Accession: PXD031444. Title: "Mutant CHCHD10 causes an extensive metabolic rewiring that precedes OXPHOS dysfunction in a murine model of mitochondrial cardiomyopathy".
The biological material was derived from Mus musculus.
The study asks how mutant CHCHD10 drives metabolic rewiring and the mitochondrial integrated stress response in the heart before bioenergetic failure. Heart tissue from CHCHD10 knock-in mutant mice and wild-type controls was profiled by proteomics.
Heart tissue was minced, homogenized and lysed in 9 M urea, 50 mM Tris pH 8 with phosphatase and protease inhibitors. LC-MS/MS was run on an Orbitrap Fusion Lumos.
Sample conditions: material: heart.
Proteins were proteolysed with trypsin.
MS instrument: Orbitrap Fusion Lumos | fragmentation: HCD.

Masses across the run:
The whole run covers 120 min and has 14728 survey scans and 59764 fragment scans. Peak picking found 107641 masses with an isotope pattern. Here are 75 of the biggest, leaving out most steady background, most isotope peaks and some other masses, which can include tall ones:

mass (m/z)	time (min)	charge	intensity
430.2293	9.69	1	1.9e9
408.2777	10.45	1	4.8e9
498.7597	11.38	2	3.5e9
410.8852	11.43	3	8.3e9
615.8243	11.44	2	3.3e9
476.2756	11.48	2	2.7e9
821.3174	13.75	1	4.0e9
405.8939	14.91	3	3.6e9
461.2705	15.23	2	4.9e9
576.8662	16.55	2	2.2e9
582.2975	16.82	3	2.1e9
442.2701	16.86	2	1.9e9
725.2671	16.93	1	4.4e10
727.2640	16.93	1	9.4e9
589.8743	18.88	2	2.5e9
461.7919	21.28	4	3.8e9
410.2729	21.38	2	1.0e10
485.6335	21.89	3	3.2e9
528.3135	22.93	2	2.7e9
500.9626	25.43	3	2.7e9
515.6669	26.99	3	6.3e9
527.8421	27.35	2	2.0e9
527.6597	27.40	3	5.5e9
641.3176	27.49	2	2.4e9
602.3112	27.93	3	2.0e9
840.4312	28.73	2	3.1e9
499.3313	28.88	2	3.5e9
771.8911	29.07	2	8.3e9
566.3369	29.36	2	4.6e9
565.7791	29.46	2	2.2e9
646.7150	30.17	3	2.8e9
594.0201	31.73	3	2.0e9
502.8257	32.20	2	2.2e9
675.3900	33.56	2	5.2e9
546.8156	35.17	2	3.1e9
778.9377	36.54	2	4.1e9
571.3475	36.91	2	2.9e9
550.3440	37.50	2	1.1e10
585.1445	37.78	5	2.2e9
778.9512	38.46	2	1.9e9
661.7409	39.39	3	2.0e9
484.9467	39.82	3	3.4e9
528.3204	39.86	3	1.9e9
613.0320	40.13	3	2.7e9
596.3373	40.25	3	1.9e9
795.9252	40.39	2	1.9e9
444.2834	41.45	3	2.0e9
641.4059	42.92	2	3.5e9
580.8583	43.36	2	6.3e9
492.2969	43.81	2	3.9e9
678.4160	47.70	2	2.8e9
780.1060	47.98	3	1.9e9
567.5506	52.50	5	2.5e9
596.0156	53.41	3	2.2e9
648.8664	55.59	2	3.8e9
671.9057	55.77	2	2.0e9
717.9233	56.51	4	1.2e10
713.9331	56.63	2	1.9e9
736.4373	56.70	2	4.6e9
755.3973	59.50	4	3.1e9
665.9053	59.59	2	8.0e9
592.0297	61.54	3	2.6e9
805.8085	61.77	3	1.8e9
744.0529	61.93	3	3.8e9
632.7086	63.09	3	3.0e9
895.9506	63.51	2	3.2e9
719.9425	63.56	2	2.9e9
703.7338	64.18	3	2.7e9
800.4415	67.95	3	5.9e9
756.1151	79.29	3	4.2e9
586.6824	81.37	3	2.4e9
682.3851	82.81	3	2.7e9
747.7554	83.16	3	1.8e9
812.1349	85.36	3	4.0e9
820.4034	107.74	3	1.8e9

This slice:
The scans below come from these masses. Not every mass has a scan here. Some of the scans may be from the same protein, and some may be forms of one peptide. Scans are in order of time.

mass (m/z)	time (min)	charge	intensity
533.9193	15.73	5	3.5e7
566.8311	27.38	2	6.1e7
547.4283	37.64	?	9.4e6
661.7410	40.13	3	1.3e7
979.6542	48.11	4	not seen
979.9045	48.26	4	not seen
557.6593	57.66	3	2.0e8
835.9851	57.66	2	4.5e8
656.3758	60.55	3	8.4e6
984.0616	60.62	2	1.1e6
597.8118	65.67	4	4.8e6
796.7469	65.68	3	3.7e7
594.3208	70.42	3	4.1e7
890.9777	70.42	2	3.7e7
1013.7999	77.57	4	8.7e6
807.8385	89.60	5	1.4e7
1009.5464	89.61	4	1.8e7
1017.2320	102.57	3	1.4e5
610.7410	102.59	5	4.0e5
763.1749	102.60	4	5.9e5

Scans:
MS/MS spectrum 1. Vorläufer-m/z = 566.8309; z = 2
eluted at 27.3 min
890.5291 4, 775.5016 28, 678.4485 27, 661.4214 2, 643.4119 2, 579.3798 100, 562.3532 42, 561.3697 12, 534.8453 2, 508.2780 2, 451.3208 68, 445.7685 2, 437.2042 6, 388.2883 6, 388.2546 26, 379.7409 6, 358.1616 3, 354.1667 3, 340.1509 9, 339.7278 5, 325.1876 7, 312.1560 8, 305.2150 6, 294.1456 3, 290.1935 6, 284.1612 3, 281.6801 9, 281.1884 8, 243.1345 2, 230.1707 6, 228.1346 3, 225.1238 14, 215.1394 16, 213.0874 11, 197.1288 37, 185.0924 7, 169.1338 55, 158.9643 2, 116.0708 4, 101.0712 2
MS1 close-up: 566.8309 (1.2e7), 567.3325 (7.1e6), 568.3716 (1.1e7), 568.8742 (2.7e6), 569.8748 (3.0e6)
Candidates: {"ELDPVQK(tmtpro)": 0.99}
Labelled peaks: 451.32 [y(1)]; 579.38 [y(2)]; 678.45 [y(3)]; 775.50 [y(4)]; 388.25 [y(4)^2+]; 890.53 [y(5)]; 445.77 [y(5)^2+]; 243.13 [b(2)]; 358.16 [b(3)]; 561.37 [y(2)-H2O]; 562.35 [y(2)-NH3]; 661.42 [y(3)-NH3]; 379.74 [y(4)-NH3^2+]; 225.12 [b(2)-H2O]; 340.15 [b(3)-H2O]; 437.20 [b(4)-H2O]; 215.14 [a(2)]; 169.13 [internal PV-CO]; 185.09 [internal DP-CO]; 197.13 [internal PV]; 213.09 [internal DP]; 228.13 [internal VQ]; 312.16 [internal DPV]; 325.19 [internal PVQ]; 101.07 [imm Q]; 305.22 [cleaved tag]

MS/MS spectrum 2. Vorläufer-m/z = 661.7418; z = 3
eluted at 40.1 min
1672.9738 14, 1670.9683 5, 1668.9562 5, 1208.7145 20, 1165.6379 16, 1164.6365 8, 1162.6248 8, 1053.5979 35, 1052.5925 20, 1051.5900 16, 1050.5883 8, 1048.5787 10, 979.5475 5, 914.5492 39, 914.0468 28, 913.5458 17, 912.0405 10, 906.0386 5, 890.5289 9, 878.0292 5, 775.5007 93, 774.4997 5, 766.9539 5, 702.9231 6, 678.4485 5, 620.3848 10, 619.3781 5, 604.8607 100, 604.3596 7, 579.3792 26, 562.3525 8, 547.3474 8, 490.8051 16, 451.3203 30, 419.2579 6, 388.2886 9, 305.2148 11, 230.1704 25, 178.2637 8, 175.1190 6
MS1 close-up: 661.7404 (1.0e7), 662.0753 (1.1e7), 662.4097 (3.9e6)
Against scan 1, the neutral mass is about 850.56 Da heavier. The peaks in common include scan 1's y(1), y(2), y(3), y(4) and y(5). Shifted by that mass: scan 1's b(3) to 1208.71 (b(5) here).
Candidates: {"(tmtpro)-NK(tmtpro)ELDPVQK(tmtpro)": 0.99}
Labelled peaks: 451.32 [y(1)]; 579.38 [y(2)]; 678.45 [y(3)]; 775.50 [y(4)]; 890.53 [y(5)]; 419.26 [b(1)]; 490.81 [b(3)^2+]; 547.35 [b(4)^2+]; 1208.71 [b(5)]; 604.86 [b(5)^2+]; 702.92 [b(7)^2+]; 766.95 [b(8)^2+]; 562.35 [y(2)-NH3]; 305.21 [cleaved tag]

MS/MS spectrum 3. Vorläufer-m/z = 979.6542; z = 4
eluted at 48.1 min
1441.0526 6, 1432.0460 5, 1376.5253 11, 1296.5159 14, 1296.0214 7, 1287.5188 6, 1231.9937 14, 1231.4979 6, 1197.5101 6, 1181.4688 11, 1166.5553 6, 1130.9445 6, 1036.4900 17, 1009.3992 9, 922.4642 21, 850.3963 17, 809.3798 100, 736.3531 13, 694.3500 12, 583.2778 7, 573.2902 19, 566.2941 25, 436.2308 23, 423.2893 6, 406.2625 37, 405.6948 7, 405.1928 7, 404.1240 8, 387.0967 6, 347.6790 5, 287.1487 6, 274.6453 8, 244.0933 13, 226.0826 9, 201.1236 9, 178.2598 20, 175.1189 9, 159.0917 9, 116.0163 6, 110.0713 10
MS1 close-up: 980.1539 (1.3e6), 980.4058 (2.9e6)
Candidates: {"(tmtpro)-TC(cam)QDINEC(cam)ETTNEC(cam)REDEMC(cam)WNYHGGFR": 0.90}
Labelled peaks: 175.12 [y(1)]; 436.23 [y(4)]; 573.29 [y(5)]; 287.15 [y(5)^2+]; 736.35 [y(6)]; 850.40 [y(7)]; 1231.50 [y(19)^2+]; 1296.02 [y(20)^2+]; 406.26 [b(1)]; 566.29 [b(2)]; 694.35 [b(3)]; 809.38 [b(4)]; 922.46 [b(5)]; 1432.05 [b(20)-NH3^2+]; 244.09 [internal QD]; 404.12 [internal C(cam)QD]; 110.07 [imm H]; 159.09 [imm W]; 1231.99 [y(19)^2+ isotope]; 1296.52 [y(20)^2+ isotope]

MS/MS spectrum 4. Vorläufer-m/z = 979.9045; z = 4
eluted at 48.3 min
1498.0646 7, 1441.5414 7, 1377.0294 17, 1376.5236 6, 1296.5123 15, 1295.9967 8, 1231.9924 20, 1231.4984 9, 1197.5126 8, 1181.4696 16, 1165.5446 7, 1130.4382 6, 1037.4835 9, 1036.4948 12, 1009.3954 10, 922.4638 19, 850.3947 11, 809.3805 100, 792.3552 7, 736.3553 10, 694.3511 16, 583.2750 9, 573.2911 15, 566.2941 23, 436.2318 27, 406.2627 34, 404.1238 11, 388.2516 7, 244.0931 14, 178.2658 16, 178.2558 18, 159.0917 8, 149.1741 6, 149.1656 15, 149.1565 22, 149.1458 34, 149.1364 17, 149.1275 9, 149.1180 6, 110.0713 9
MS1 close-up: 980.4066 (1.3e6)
Candidates: {"(tmtpro)-TC(cam)QDINEC(cam)ETTNEC(cam)REDEMC(cam)WNYHGGFR with an M+1 precursor": 0.85, "(tmtpro)-TC(cam)QDINEC(cam)ETTN(deam)EC(cam)REDEMC(cam)WNYHGGFR": 0.10}
Labelled peaks (best match): 436.23 [y(4)]; 573.29 [y(5)]; 736.36 [y(6)]; 850.39 [y(7)]; 1130.44 [y(17)^2+]; 1231.50 [y(19)^2+]; 1296.00 [y(20)^2+]; 406.26 [b(1)]; 566.29 [b(2)]; 694.35 [b(3)]; 809.38 [b(4)]; 922.46 [b(5)]; 1036.49 [b(6)]; 1165.54 [b(7)]; 792.36 [b(4)-NH3]; 244.09 [internal QD]; 404.12 [internal C(cam)QD]; 110.07 [imm H]; 159.09 [imm W]; 1231.99 [y(19)^2+ isotope]

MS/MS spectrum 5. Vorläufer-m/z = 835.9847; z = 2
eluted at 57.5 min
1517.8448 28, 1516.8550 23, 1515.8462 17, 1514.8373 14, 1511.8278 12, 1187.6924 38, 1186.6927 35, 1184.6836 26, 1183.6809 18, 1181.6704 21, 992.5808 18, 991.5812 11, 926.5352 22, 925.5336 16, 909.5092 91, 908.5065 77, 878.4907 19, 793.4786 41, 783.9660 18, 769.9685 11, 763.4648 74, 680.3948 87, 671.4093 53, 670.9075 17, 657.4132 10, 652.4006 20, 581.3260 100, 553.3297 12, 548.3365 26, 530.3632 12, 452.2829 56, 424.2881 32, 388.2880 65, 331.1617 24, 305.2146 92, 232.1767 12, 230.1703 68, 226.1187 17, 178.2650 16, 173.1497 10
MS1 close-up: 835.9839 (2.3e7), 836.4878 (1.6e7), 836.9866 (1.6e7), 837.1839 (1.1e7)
Candidates: {"(tmtpro)-FEVIDK(tmtpro)PQS": 0.99}
Labelled peaks: 331.16 [y(3)]; 763.46 [y(4)]; 878.49 [y(5)]; 991.58 [y(6)]; 452.28 [b(1)]; 581.33 [b(2)]; 680.39 [b(3)]; 793.48 [b(4)]; 908.51 [b(5)]; 670.91 [b(6)^2+]; 424.29 [a(1)]; 553.33 [a(2)]; 652.40 [a(3)]; 226.12 [internal PQ]; 530.36 [internal K(tmtpro)P]; 548.34 [internal DK(tmtpro)]; 305.21 [cleaved tag]

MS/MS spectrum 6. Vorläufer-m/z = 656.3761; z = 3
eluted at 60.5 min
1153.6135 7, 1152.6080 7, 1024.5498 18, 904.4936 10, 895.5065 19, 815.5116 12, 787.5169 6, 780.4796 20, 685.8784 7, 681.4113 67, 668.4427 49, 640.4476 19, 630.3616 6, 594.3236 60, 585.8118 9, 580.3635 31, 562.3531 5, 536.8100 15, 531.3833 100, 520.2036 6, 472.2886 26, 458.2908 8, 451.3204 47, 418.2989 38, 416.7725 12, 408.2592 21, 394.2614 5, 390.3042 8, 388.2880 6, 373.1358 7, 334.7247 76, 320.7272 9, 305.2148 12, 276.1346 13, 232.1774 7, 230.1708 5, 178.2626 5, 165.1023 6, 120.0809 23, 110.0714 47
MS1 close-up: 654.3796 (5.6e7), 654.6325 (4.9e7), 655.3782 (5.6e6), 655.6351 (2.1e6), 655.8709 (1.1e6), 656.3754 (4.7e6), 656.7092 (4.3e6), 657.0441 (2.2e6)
Candidates: {"(tmtpro)-LLHFQEDVTEK(tmtpro)": 0.99}
Labelled peaks: 451.32 [y(1)]; 580.36 [y(2)]; 681.41 [y(3)]; 780.48 [y(4)]; 895.51 [y(5)]; 1024.55 [y(6)]; 1152.61 [y(7)]; 418.30 [b(1)]; 531.38 [b(2)]; 668.44 [b(3)]; 334.72 [b(3)^2+]; 815.51 [b(4)]; 408.26 [b(4)^2+]; 472.29 [b(5)^2+]; 536.81 [b(6)^2+]; 594.32 [b(7)^2+]; 562.35 [y(2)-H2O]; 585.81 [b(7)-NH3^2+]; 390.30 [a(1)]; 640.45 [a(3)]; 787.52 [a(4)]; 276.13 [internal FQ]; 373.14 [internal QED]; 520.20 [internal FQED]; 110.07 [imm H]; 120.08 [imm F]; 305.21 [cleaved tag]; 1153.61 [y(7) isotope]

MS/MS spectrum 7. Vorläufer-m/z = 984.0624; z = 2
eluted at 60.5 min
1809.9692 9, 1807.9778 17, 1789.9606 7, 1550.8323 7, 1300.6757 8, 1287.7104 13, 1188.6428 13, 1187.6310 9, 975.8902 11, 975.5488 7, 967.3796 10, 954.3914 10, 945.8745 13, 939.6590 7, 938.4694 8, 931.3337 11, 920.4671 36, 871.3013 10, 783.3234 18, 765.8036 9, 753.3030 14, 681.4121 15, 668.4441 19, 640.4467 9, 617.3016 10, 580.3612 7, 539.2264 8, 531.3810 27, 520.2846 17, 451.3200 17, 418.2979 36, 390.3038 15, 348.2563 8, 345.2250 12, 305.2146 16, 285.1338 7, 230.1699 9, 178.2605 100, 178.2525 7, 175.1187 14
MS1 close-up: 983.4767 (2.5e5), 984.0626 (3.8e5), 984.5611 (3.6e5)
The same neutral mass as scan 6, at another charge and at about the same time. Recurring here: scan 6's b(1), b(2), b(3), y(1), y(2) and y(3).
Candidates: {"(tmtpro)-LLHFQEDVTEK(tmtpro)": 0.99}
Labelled peaks: 451.32 [y(1)]; 580.36 [y(2)]; 681.41 [y(3)]; 418.30 [b(1)]; 531.38 [b(2)]; 668.44 [b(3)]; 1187.63 [b(7)]; 390.30 [a(1)]; 640.45 [a(3)]; 975.55 [prec-NH3^2+]; 305.21 [cleaved tag]

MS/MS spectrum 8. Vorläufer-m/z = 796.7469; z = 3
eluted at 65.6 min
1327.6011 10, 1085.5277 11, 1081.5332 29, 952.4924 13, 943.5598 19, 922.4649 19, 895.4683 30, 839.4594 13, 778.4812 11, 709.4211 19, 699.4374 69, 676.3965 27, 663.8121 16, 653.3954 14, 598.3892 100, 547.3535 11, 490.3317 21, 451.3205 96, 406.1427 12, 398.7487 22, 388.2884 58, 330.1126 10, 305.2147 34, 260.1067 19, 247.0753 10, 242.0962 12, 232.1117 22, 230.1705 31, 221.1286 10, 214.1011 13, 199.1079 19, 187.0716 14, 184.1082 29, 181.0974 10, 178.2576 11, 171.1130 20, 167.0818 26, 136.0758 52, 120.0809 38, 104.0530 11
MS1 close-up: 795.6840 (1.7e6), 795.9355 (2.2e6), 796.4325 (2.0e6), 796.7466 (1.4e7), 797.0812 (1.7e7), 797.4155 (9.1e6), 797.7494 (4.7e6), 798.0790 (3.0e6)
Candidates: {"QMYGK(tmtpro)GEMDTFPTFK(tmtpro)": 0.90}
Labelled peaks: 451.32 [y(1)]; 598.39 [y(2)]; 699.44 [y(3)]; 398.75 [y(4)^2+]; 943.56 [y(5)]; 260.11 [b(2)]; 778.48 [y(4)-H2O]; 242.10 [b(2)-H2O]; 406.14 [b(3)-NH3]; 895.47 [b(5)-NH3]; 952.49 [b(6)-NH3]; 1081.53 [b(7)-NH3]; 1327.60 [b(9)-NH3]; 663.81 [b(9)-H2O^2+]; 232.11 [a(2)]; 171.11 [internal PT-CO]; 181.10 [internal PT-H2O]; 187.07 [internal GE]; 199.11 [internal PT]; 247.08 [internal MD]; 490.33 [internal GK(tmtpro)]; 547.35 [internal GK(tmtpro)G]; 653.40 [internal YGK(tmtpro)]; 676.40 [internal GK(tmtpro)GE]; 104.05 [imm M]; 120.08 [imm F]; 136.08 [imm Y]; 305.21 [cleaved tag]

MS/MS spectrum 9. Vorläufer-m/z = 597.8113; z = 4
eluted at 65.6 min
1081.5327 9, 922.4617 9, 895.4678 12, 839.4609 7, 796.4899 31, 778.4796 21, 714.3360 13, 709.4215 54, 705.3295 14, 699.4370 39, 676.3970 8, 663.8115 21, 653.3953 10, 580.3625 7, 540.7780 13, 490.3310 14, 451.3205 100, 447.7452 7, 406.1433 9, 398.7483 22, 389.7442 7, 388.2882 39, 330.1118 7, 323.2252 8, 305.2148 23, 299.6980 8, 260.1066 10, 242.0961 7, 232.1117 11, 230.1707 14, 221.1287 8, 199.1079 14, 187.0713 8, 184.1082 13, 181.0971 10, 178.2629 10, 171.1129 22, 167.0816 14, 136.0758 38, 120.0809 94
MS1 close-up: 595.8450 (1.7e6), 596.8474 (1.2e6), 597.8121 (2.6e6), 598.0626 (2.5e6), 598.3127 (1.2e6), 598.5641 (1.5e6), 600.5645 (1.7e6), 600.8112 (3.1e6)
Same neutral mass as scan 8, at another charge and at about the same time. Shared peaks include that scan's b(2), y(1), y(3) and y(4)^2+.
Candidates: {"QMYGK(tmtpro)GEMDTFPTFK(tmtpro)": 0.90}
Labelled peaks: 451.32 [y(1)]; 299.70 [y(2)^2+]; 699.44 [y(3)]; 796.49 [y(4)]; 398.75 [y(4)^2+]; 260.11 [b(2)]; 778.48 [y(4)-H2O]; 389.74 [y(4)-H2O^2+]; 242.10 [b(2)-H2O]; 406.14 [b(3)-NH3]; 895.47 [b(5)-NH3]; 447.75 [b(5)-H2O^2+]; 1081.53 [b(7)-NH3]; 540.78 [b(7)-H2O^2+]; 663.81 [b(9)-H2O^2+]; 714.34 [b(10)-H2O^2+]; 232.11 [a(2)]; 171.11 [internal PT-CO]; 181.10 [internal PT-H2O]; 187.07 [internal GE]; 199.11 [internal PT]; 490.33 [internal GK(tmtpro)]; 653.40 [internal YGK(tmtpro)]; 676.40 [internal GK(tmtpro)GE]; 120.08 [imm F]; 136.08 [imm Y]; 305.21 [cleaved tag]

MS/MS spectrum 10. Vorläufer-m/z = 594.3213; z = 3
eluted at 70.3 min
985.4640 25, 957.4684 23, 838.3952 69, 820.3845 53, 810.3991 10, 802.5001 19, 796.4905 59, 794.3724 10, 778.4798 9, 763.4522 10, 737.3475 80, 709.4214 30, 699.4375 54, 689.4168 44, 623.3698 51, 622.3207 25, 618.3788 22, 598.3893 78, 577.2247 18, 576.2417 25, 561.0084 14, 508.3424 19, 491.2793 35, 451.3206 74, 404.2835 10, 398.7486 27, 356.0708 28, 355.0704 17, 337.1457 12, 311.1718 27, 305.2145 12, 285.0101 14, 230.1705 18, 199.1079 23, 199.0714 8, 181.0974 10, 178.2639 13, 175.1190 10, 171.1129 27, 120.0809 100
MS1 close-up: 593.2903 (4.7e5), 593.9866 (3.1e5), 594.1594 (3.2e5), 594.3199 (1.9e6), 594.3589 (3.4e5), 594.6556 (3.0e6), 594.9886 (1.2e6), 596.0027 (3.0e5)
Compared with scan 9, the neutral mass is about 607.27 Da lighter. The peaks in common include scan 9's y(1), y(3), y(4) and y(4)^2+.
Candidates: {"(tmtpro)-GEMDTFPTFK(tmtpro)": 0.99}
Labelled peaks: 451.32 [y(1)]; 598.39 [y(2)]; 699.44 [y(3)]; 796.49 [y(4)]; 398.75 [y(4)^2+]; 491.28 [b(2)]; 622.32 [b(3)]; 737.35 [b(4)]; 838.40 [b(5)]; 985.46 [b(6)]; 778.48 [y(4)-H2O]; 820.38 [b(5)-H2O]; 810.40 [a(5)]; 957.47 [a(6)]; 171.11 [internal PT-CO]; 181.10 [internal PT-H2O]; 199.11 [internal PT]; 120.08 [imm F]; 305.21 [cleaved tag]

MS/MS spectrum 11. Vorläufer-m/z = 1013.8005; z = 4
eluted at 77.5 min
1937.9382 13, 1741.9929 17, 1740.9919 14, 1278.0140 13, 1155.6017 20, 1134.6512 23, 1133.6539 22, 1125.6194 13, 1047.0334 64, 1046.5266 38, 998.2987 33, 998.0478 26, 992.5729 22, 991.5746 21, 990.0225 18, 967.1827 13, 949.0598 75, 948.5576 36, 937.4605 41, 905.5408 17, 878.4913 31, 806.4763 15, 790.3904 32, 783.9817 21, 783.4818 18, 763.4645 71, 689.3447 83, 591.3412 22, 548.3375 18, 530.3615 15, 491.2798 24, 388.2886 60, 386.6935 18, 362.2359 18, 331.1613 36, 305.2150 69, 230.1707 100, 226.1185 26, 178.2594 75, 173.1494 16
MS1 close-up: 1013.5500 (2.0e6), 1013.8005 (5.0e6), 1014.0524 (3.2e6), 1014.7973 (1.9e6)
Candidates: {"(tmtpro)-GEM(ox)DTFPTFK(tmtpro)FDDPK(tmtpro)FEVIDK(tmtpro)PQS with an M+1 precursor": 0.90}
Labelled peaks: 331.16 [y(3)]; 763.46 [y(4)]; 878.49 [y(5)]; 991.57 [y(6)]; 948.56 [y(11)^2+]; 362.24 [b(1)]; 491.28 [b(2)]; 689.34 [b(4)-CH4SO]; 790.39 [b(5)-CH4SO]; 937.46 [b(6)-CH4SO]; 305.22 [cleaved tag]; 949.06 [y(11)^2+ isotope]; 992.57 [y(6) isotope]

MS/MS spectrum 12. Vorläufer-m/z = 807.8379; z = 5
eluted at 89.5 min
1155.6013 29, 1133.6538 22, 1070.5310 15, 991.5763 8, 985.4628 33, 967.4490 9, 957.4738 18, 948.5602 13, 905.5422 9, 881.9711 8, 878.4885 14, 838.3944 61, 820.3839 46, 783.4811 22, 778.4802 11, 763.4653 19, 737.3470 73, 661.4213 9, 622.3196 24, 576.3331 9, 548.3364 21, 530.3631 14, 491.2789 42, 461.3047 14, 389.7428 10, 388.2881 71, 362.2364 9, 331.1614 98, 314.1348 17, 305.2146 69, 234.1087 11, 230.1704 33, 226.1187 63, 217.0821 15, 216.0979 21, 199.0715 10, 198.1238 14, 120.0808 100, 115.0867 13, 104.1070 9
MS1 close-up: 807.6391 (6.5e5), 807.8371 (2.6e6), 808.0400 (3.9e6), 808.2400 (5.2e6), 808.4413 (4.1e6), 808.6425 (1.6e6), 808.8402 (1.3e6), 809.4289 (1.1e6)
Relative to scan 10, this peptide measures about 2254.21 Da heavier. Shared peaks include that scan's b(2), b(3), b(4), b(5) and b(6).
Candidates: {"(tmtpro)-GEMDTFPTFK(tmtpro)FDDPK(tmtpro)FEVIDK(tmtpro)PQS": 0.99}
Labelled peaks: 234.11 [y(2)]; 331.16 [y(3)]; 763.47 [y(4)]; 878.49 [y(5)]; 991.58 [y(6)]; 948.56 [y(11)^2+]; 362.24 [b(1)]; 491.28 [b(2)]; 622.32 [b(3)]; 737.35 [b(4)]; 838.39 [b(5)]; 985.46 [b(6)]; 881.97 [b(10)^2+]; 1070.53 [b(13)^2+]; 216.10 [y(2)-H2O]; 217.08 [y(2)-NH3]; 314.13 [y(3)-NH3]; 820.38 [b(5)-H2O]; 967.45 [b(6)-H2O]; 957.47 [a(6)]; 198.12 [internal PQ-CO]; 226.12 [internal PQ]; 530.36 [internal PK(tmtpro)]; 548.34 [internal DK(tmtpro)]; 661.42 [internal IDK(tmtpro)]; 778.48 [internal PTFK(tmtpro)]; 905.54 [internal PK(tmtpro)FEV]; 120.08 [imm F]; 305.21 [cleaved tag]

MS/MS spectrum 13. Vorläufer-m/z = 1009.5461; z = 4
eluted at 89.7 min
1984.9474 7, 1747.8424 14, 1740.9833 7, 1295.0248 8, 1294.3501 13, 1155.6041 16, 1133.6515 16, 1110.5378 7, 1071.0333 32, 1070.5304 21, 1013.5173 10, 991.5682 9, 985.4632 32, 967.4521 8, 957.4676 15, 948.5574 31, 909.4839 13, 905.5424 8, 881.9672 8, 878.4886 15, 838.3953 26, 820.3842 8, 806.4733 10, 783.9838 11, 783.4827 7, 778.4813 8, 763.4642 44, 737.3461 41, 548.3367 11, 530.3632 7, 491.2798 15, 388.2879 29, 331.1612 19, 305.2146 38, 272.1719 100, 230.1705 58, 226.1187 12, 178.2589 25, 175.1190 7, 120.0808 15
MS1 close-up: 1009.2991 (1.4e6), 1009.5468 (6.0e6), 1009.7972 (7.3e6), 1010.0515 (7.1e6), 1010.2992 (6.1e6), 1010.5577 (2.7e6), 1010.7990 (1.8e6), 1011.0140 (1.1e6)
Same neutral mass as scan 12, in a different charge state and at about the same time. The peaks in common include scan 12's b(6), b(10)^2+, b(13)^2+, y(3), y(4), y(5), y(6) and y(11)^2+.
Candidates: {"(tmtpro)-GEMDTFPTFK(tmtpro)FDDPK(tmtpro)FEVIDK(tmtpro)PQS": 0.90}
Labelled peaks: 331.16 [y(3)]; 763.46 [y(4)]; 878.49 [y(5)]; 991.57 [y(6)]; 948.56 [y(11)^2+]; 491.28 [b(2)]; 737.35 [b(4)]; 838.40 [b(5)]; 985.46 [b(6)]; 881.97 [b(10)^2+]; 1070.53 [b(13)^2+]; 820.38 [b(5)-H2O]; 967.45 [b(6)-H2O]; 1110.54 [b(14)-NH3^2+]; 957.47 [a(6)]; 778.48 [internal PTFK(tmtpro)]; 806.47 [internal PK(tmtpro)FE]; 905.54 [internal PK(tmtpro)FEV]; 120.08 [imm F]; 305.21 [cleaved tag]; 1071.03 [b(13)^2+ isotope]

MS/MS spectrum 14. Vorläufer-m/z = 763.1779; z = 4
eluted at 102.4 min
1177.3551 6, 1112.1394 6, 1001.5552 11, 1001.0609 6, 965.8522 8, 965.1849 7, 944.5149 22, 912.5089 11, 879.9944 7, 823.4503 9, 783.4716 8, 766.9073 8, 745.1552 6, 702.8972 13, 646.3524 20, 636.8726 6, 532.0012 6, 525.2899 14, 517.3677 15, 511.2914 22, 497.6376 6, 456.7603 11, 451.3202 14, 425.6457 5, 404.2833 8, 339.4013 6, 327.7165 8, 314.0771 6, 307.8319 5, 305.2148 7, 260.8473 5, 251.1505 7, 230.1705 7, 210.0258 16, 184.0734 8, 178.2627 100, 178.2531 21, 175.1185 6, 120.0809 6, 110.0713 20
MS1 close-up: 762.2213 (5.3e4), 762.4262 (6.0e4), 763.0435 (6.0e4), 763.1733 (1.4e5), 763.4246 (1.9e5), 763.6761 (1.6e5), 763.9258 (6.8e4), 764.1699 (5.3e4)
Candidates: {"(tmtpro)-VLHEEHIELLMEEFEFLK(tmtpro)R": 0.90}
Labelled peaks: 175.12 [y(1)]; 636.87 [y(7)^2+]; 766.91 [y(9)^2+]; 823.45 [y(10)^2+]; 879.99 [y(11)^2+]; 944.51 [y(12)^2+]; 1001.06 [y(13)^2+]; 404.28 [b(1)]; 517.37 [b(2)]; 327.72 [b(3)^2+]; 783.47 [b(4)]; 912.51 [b(5)]; 456.76 [b(5)^2+]; 525.29 [b(6)^2+]; 646.35 [b(8)^2+]; 702.90 [b(9)^2+]; 251.15 [internal LH]; 110.07 [imm H]; 120.08 [imm F]; 305.21 [cleaved tag]; 1001.56 [y(13)^2+ isotope]

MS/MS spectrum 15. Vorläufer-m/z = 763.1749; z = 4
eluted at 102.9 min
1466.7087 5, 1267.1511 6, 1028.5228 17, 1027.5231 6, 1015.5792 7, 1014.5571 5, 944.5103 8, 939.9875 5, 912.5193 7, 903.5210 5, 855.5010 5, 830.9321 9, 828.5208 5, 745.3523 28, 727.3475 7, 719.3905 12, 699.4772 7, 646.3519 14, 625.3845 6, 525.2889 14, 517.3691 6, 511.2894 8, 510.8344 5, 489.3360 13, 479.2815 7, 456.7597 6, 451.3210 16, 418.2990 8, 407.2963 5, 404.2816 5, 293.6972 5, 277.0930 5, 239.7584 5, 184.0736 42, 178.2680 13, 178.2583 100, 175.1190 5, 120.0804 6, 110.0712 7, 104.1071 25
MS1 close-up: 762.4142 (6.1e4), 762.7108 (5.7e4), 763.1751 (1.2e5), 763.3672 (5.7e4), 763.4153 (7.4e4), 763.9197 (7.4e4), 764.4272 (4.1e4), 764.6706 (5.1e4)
Same precursor as scan 14. Shared peaks include that scan's b(1), b(2), b(5), b(5)^2+, b(6)^2+, b(8)^2+, y(1) and y(12)^2+.
Candidates: {"(tmtpro)-VLHEEHIELLMEEFEFLK(tmtpro)R": 0.90}
Labelled peaks: 175.12 [y(1)]; 944.51 [y(12)^2+]; 1267.15 [y(17)^2+]; 404.28 [b(1)]; 517.37 [b(2)]; 912.52 [b(5)]; 456.76 [b(5)^2+]; 525.29 [b(6)^2+]; 646.35 [b(8)^2+]; 1027.52 [b(14)^2+]; 110.07 [imm H]; 120.08 [imm F]

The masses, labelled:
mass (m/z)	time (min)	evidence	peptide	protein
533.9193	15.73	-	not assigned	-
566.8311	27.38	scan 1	ELDPVQK(tmtpro)	Atp5pf
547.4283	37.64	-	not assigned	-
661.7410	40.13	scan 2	(tmtpro)-NK(tmtpro)ELDPVQK(tmtpro)	Atp5pf
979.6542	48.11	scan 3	(tmtpro)-TC(cam)QDINEC(cam)ETTNEC(cam)REDEMC(cam)WNYHGGFR	Efemp1
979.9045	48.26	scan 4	(tmtpro)-TC(cam)QDINEC(cam)ETTNEC(cam)REDEMC(cam)WNYHGGFR with an M+1 precursor	Efemp1
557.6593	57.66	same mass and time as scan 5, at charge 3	(tmtpro)-FEVIDK(tmtpro)PQS	Atp5pf
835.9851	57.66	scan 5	(tmtpro)-FEVIDK(tmtpro)PQS	Atp5pf
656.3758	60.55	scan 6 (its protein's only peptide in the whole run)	(tmtpro)-LLHFQEDVTEK(tmtpro)	Mylk3 (rests on one peptide)
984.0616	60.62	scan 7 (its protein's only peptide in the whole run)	(tmtpro)-LLHFQEDVTEK(tmtpro)	Mylk3 (rests on one peptide)
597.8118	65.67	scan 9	QMYGK(tmtpro)GEMDTFPTFK(tmtpro)	Atp5pf
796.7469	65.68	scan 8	QMYGK(tmtpro)GEMDTFPTFK(tmtpro)	Atp5pf
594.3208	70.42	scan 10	(tmtpro)-GEMDTFPTFK(tmtpro)	Atp5pf
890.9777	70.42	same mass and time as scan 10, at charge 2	(tmtpro)-GEMDTFPTFK(tmtpro)	Atp5pf
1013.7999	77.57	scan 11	(tmtpro)-GEM(ox)DTFPTFK(tmtpro)FDDPK(tmtpro)FEVIDK(tmtpro)PQS with an M+1 precursor	Atp5pf
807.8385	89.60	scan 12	(tmtpro)-GEMDTFPTFK(tmtpro)FDDPK(tmtpro)FEVIDK(tmtpro)PQS	Atp5pf
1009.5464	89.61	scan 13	(tmtpro)-GEMDTFPTFK(tmtpro)FDDPK(tmtpro)FEVIDK(tmtpro)PQS	Atp5pf
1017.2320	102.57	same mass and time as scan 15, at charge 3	(tmtpro)-VLHEEHIELLMEEFEFLK(tmtpro)R	Blvra
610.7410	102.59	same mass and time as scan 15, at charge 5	(tmtpro)-VLHEEHIELLMEEFEFLK(tmtpro)R	Blvra
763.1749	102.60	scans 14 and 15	(tmtpro)-VLHEEHIELLMEEFEFLK(tmtpro)R	Blvra

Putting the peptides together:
- Scans 1, 2, 5, 8, 9, 10, 11, 12 and 13: 6 peptides of ATP synthase peripheral stalk subunit F6, mitochondrial (Atp5pf, P97450). These scans cover residues 33-41 and 80-108 of its 108 residues.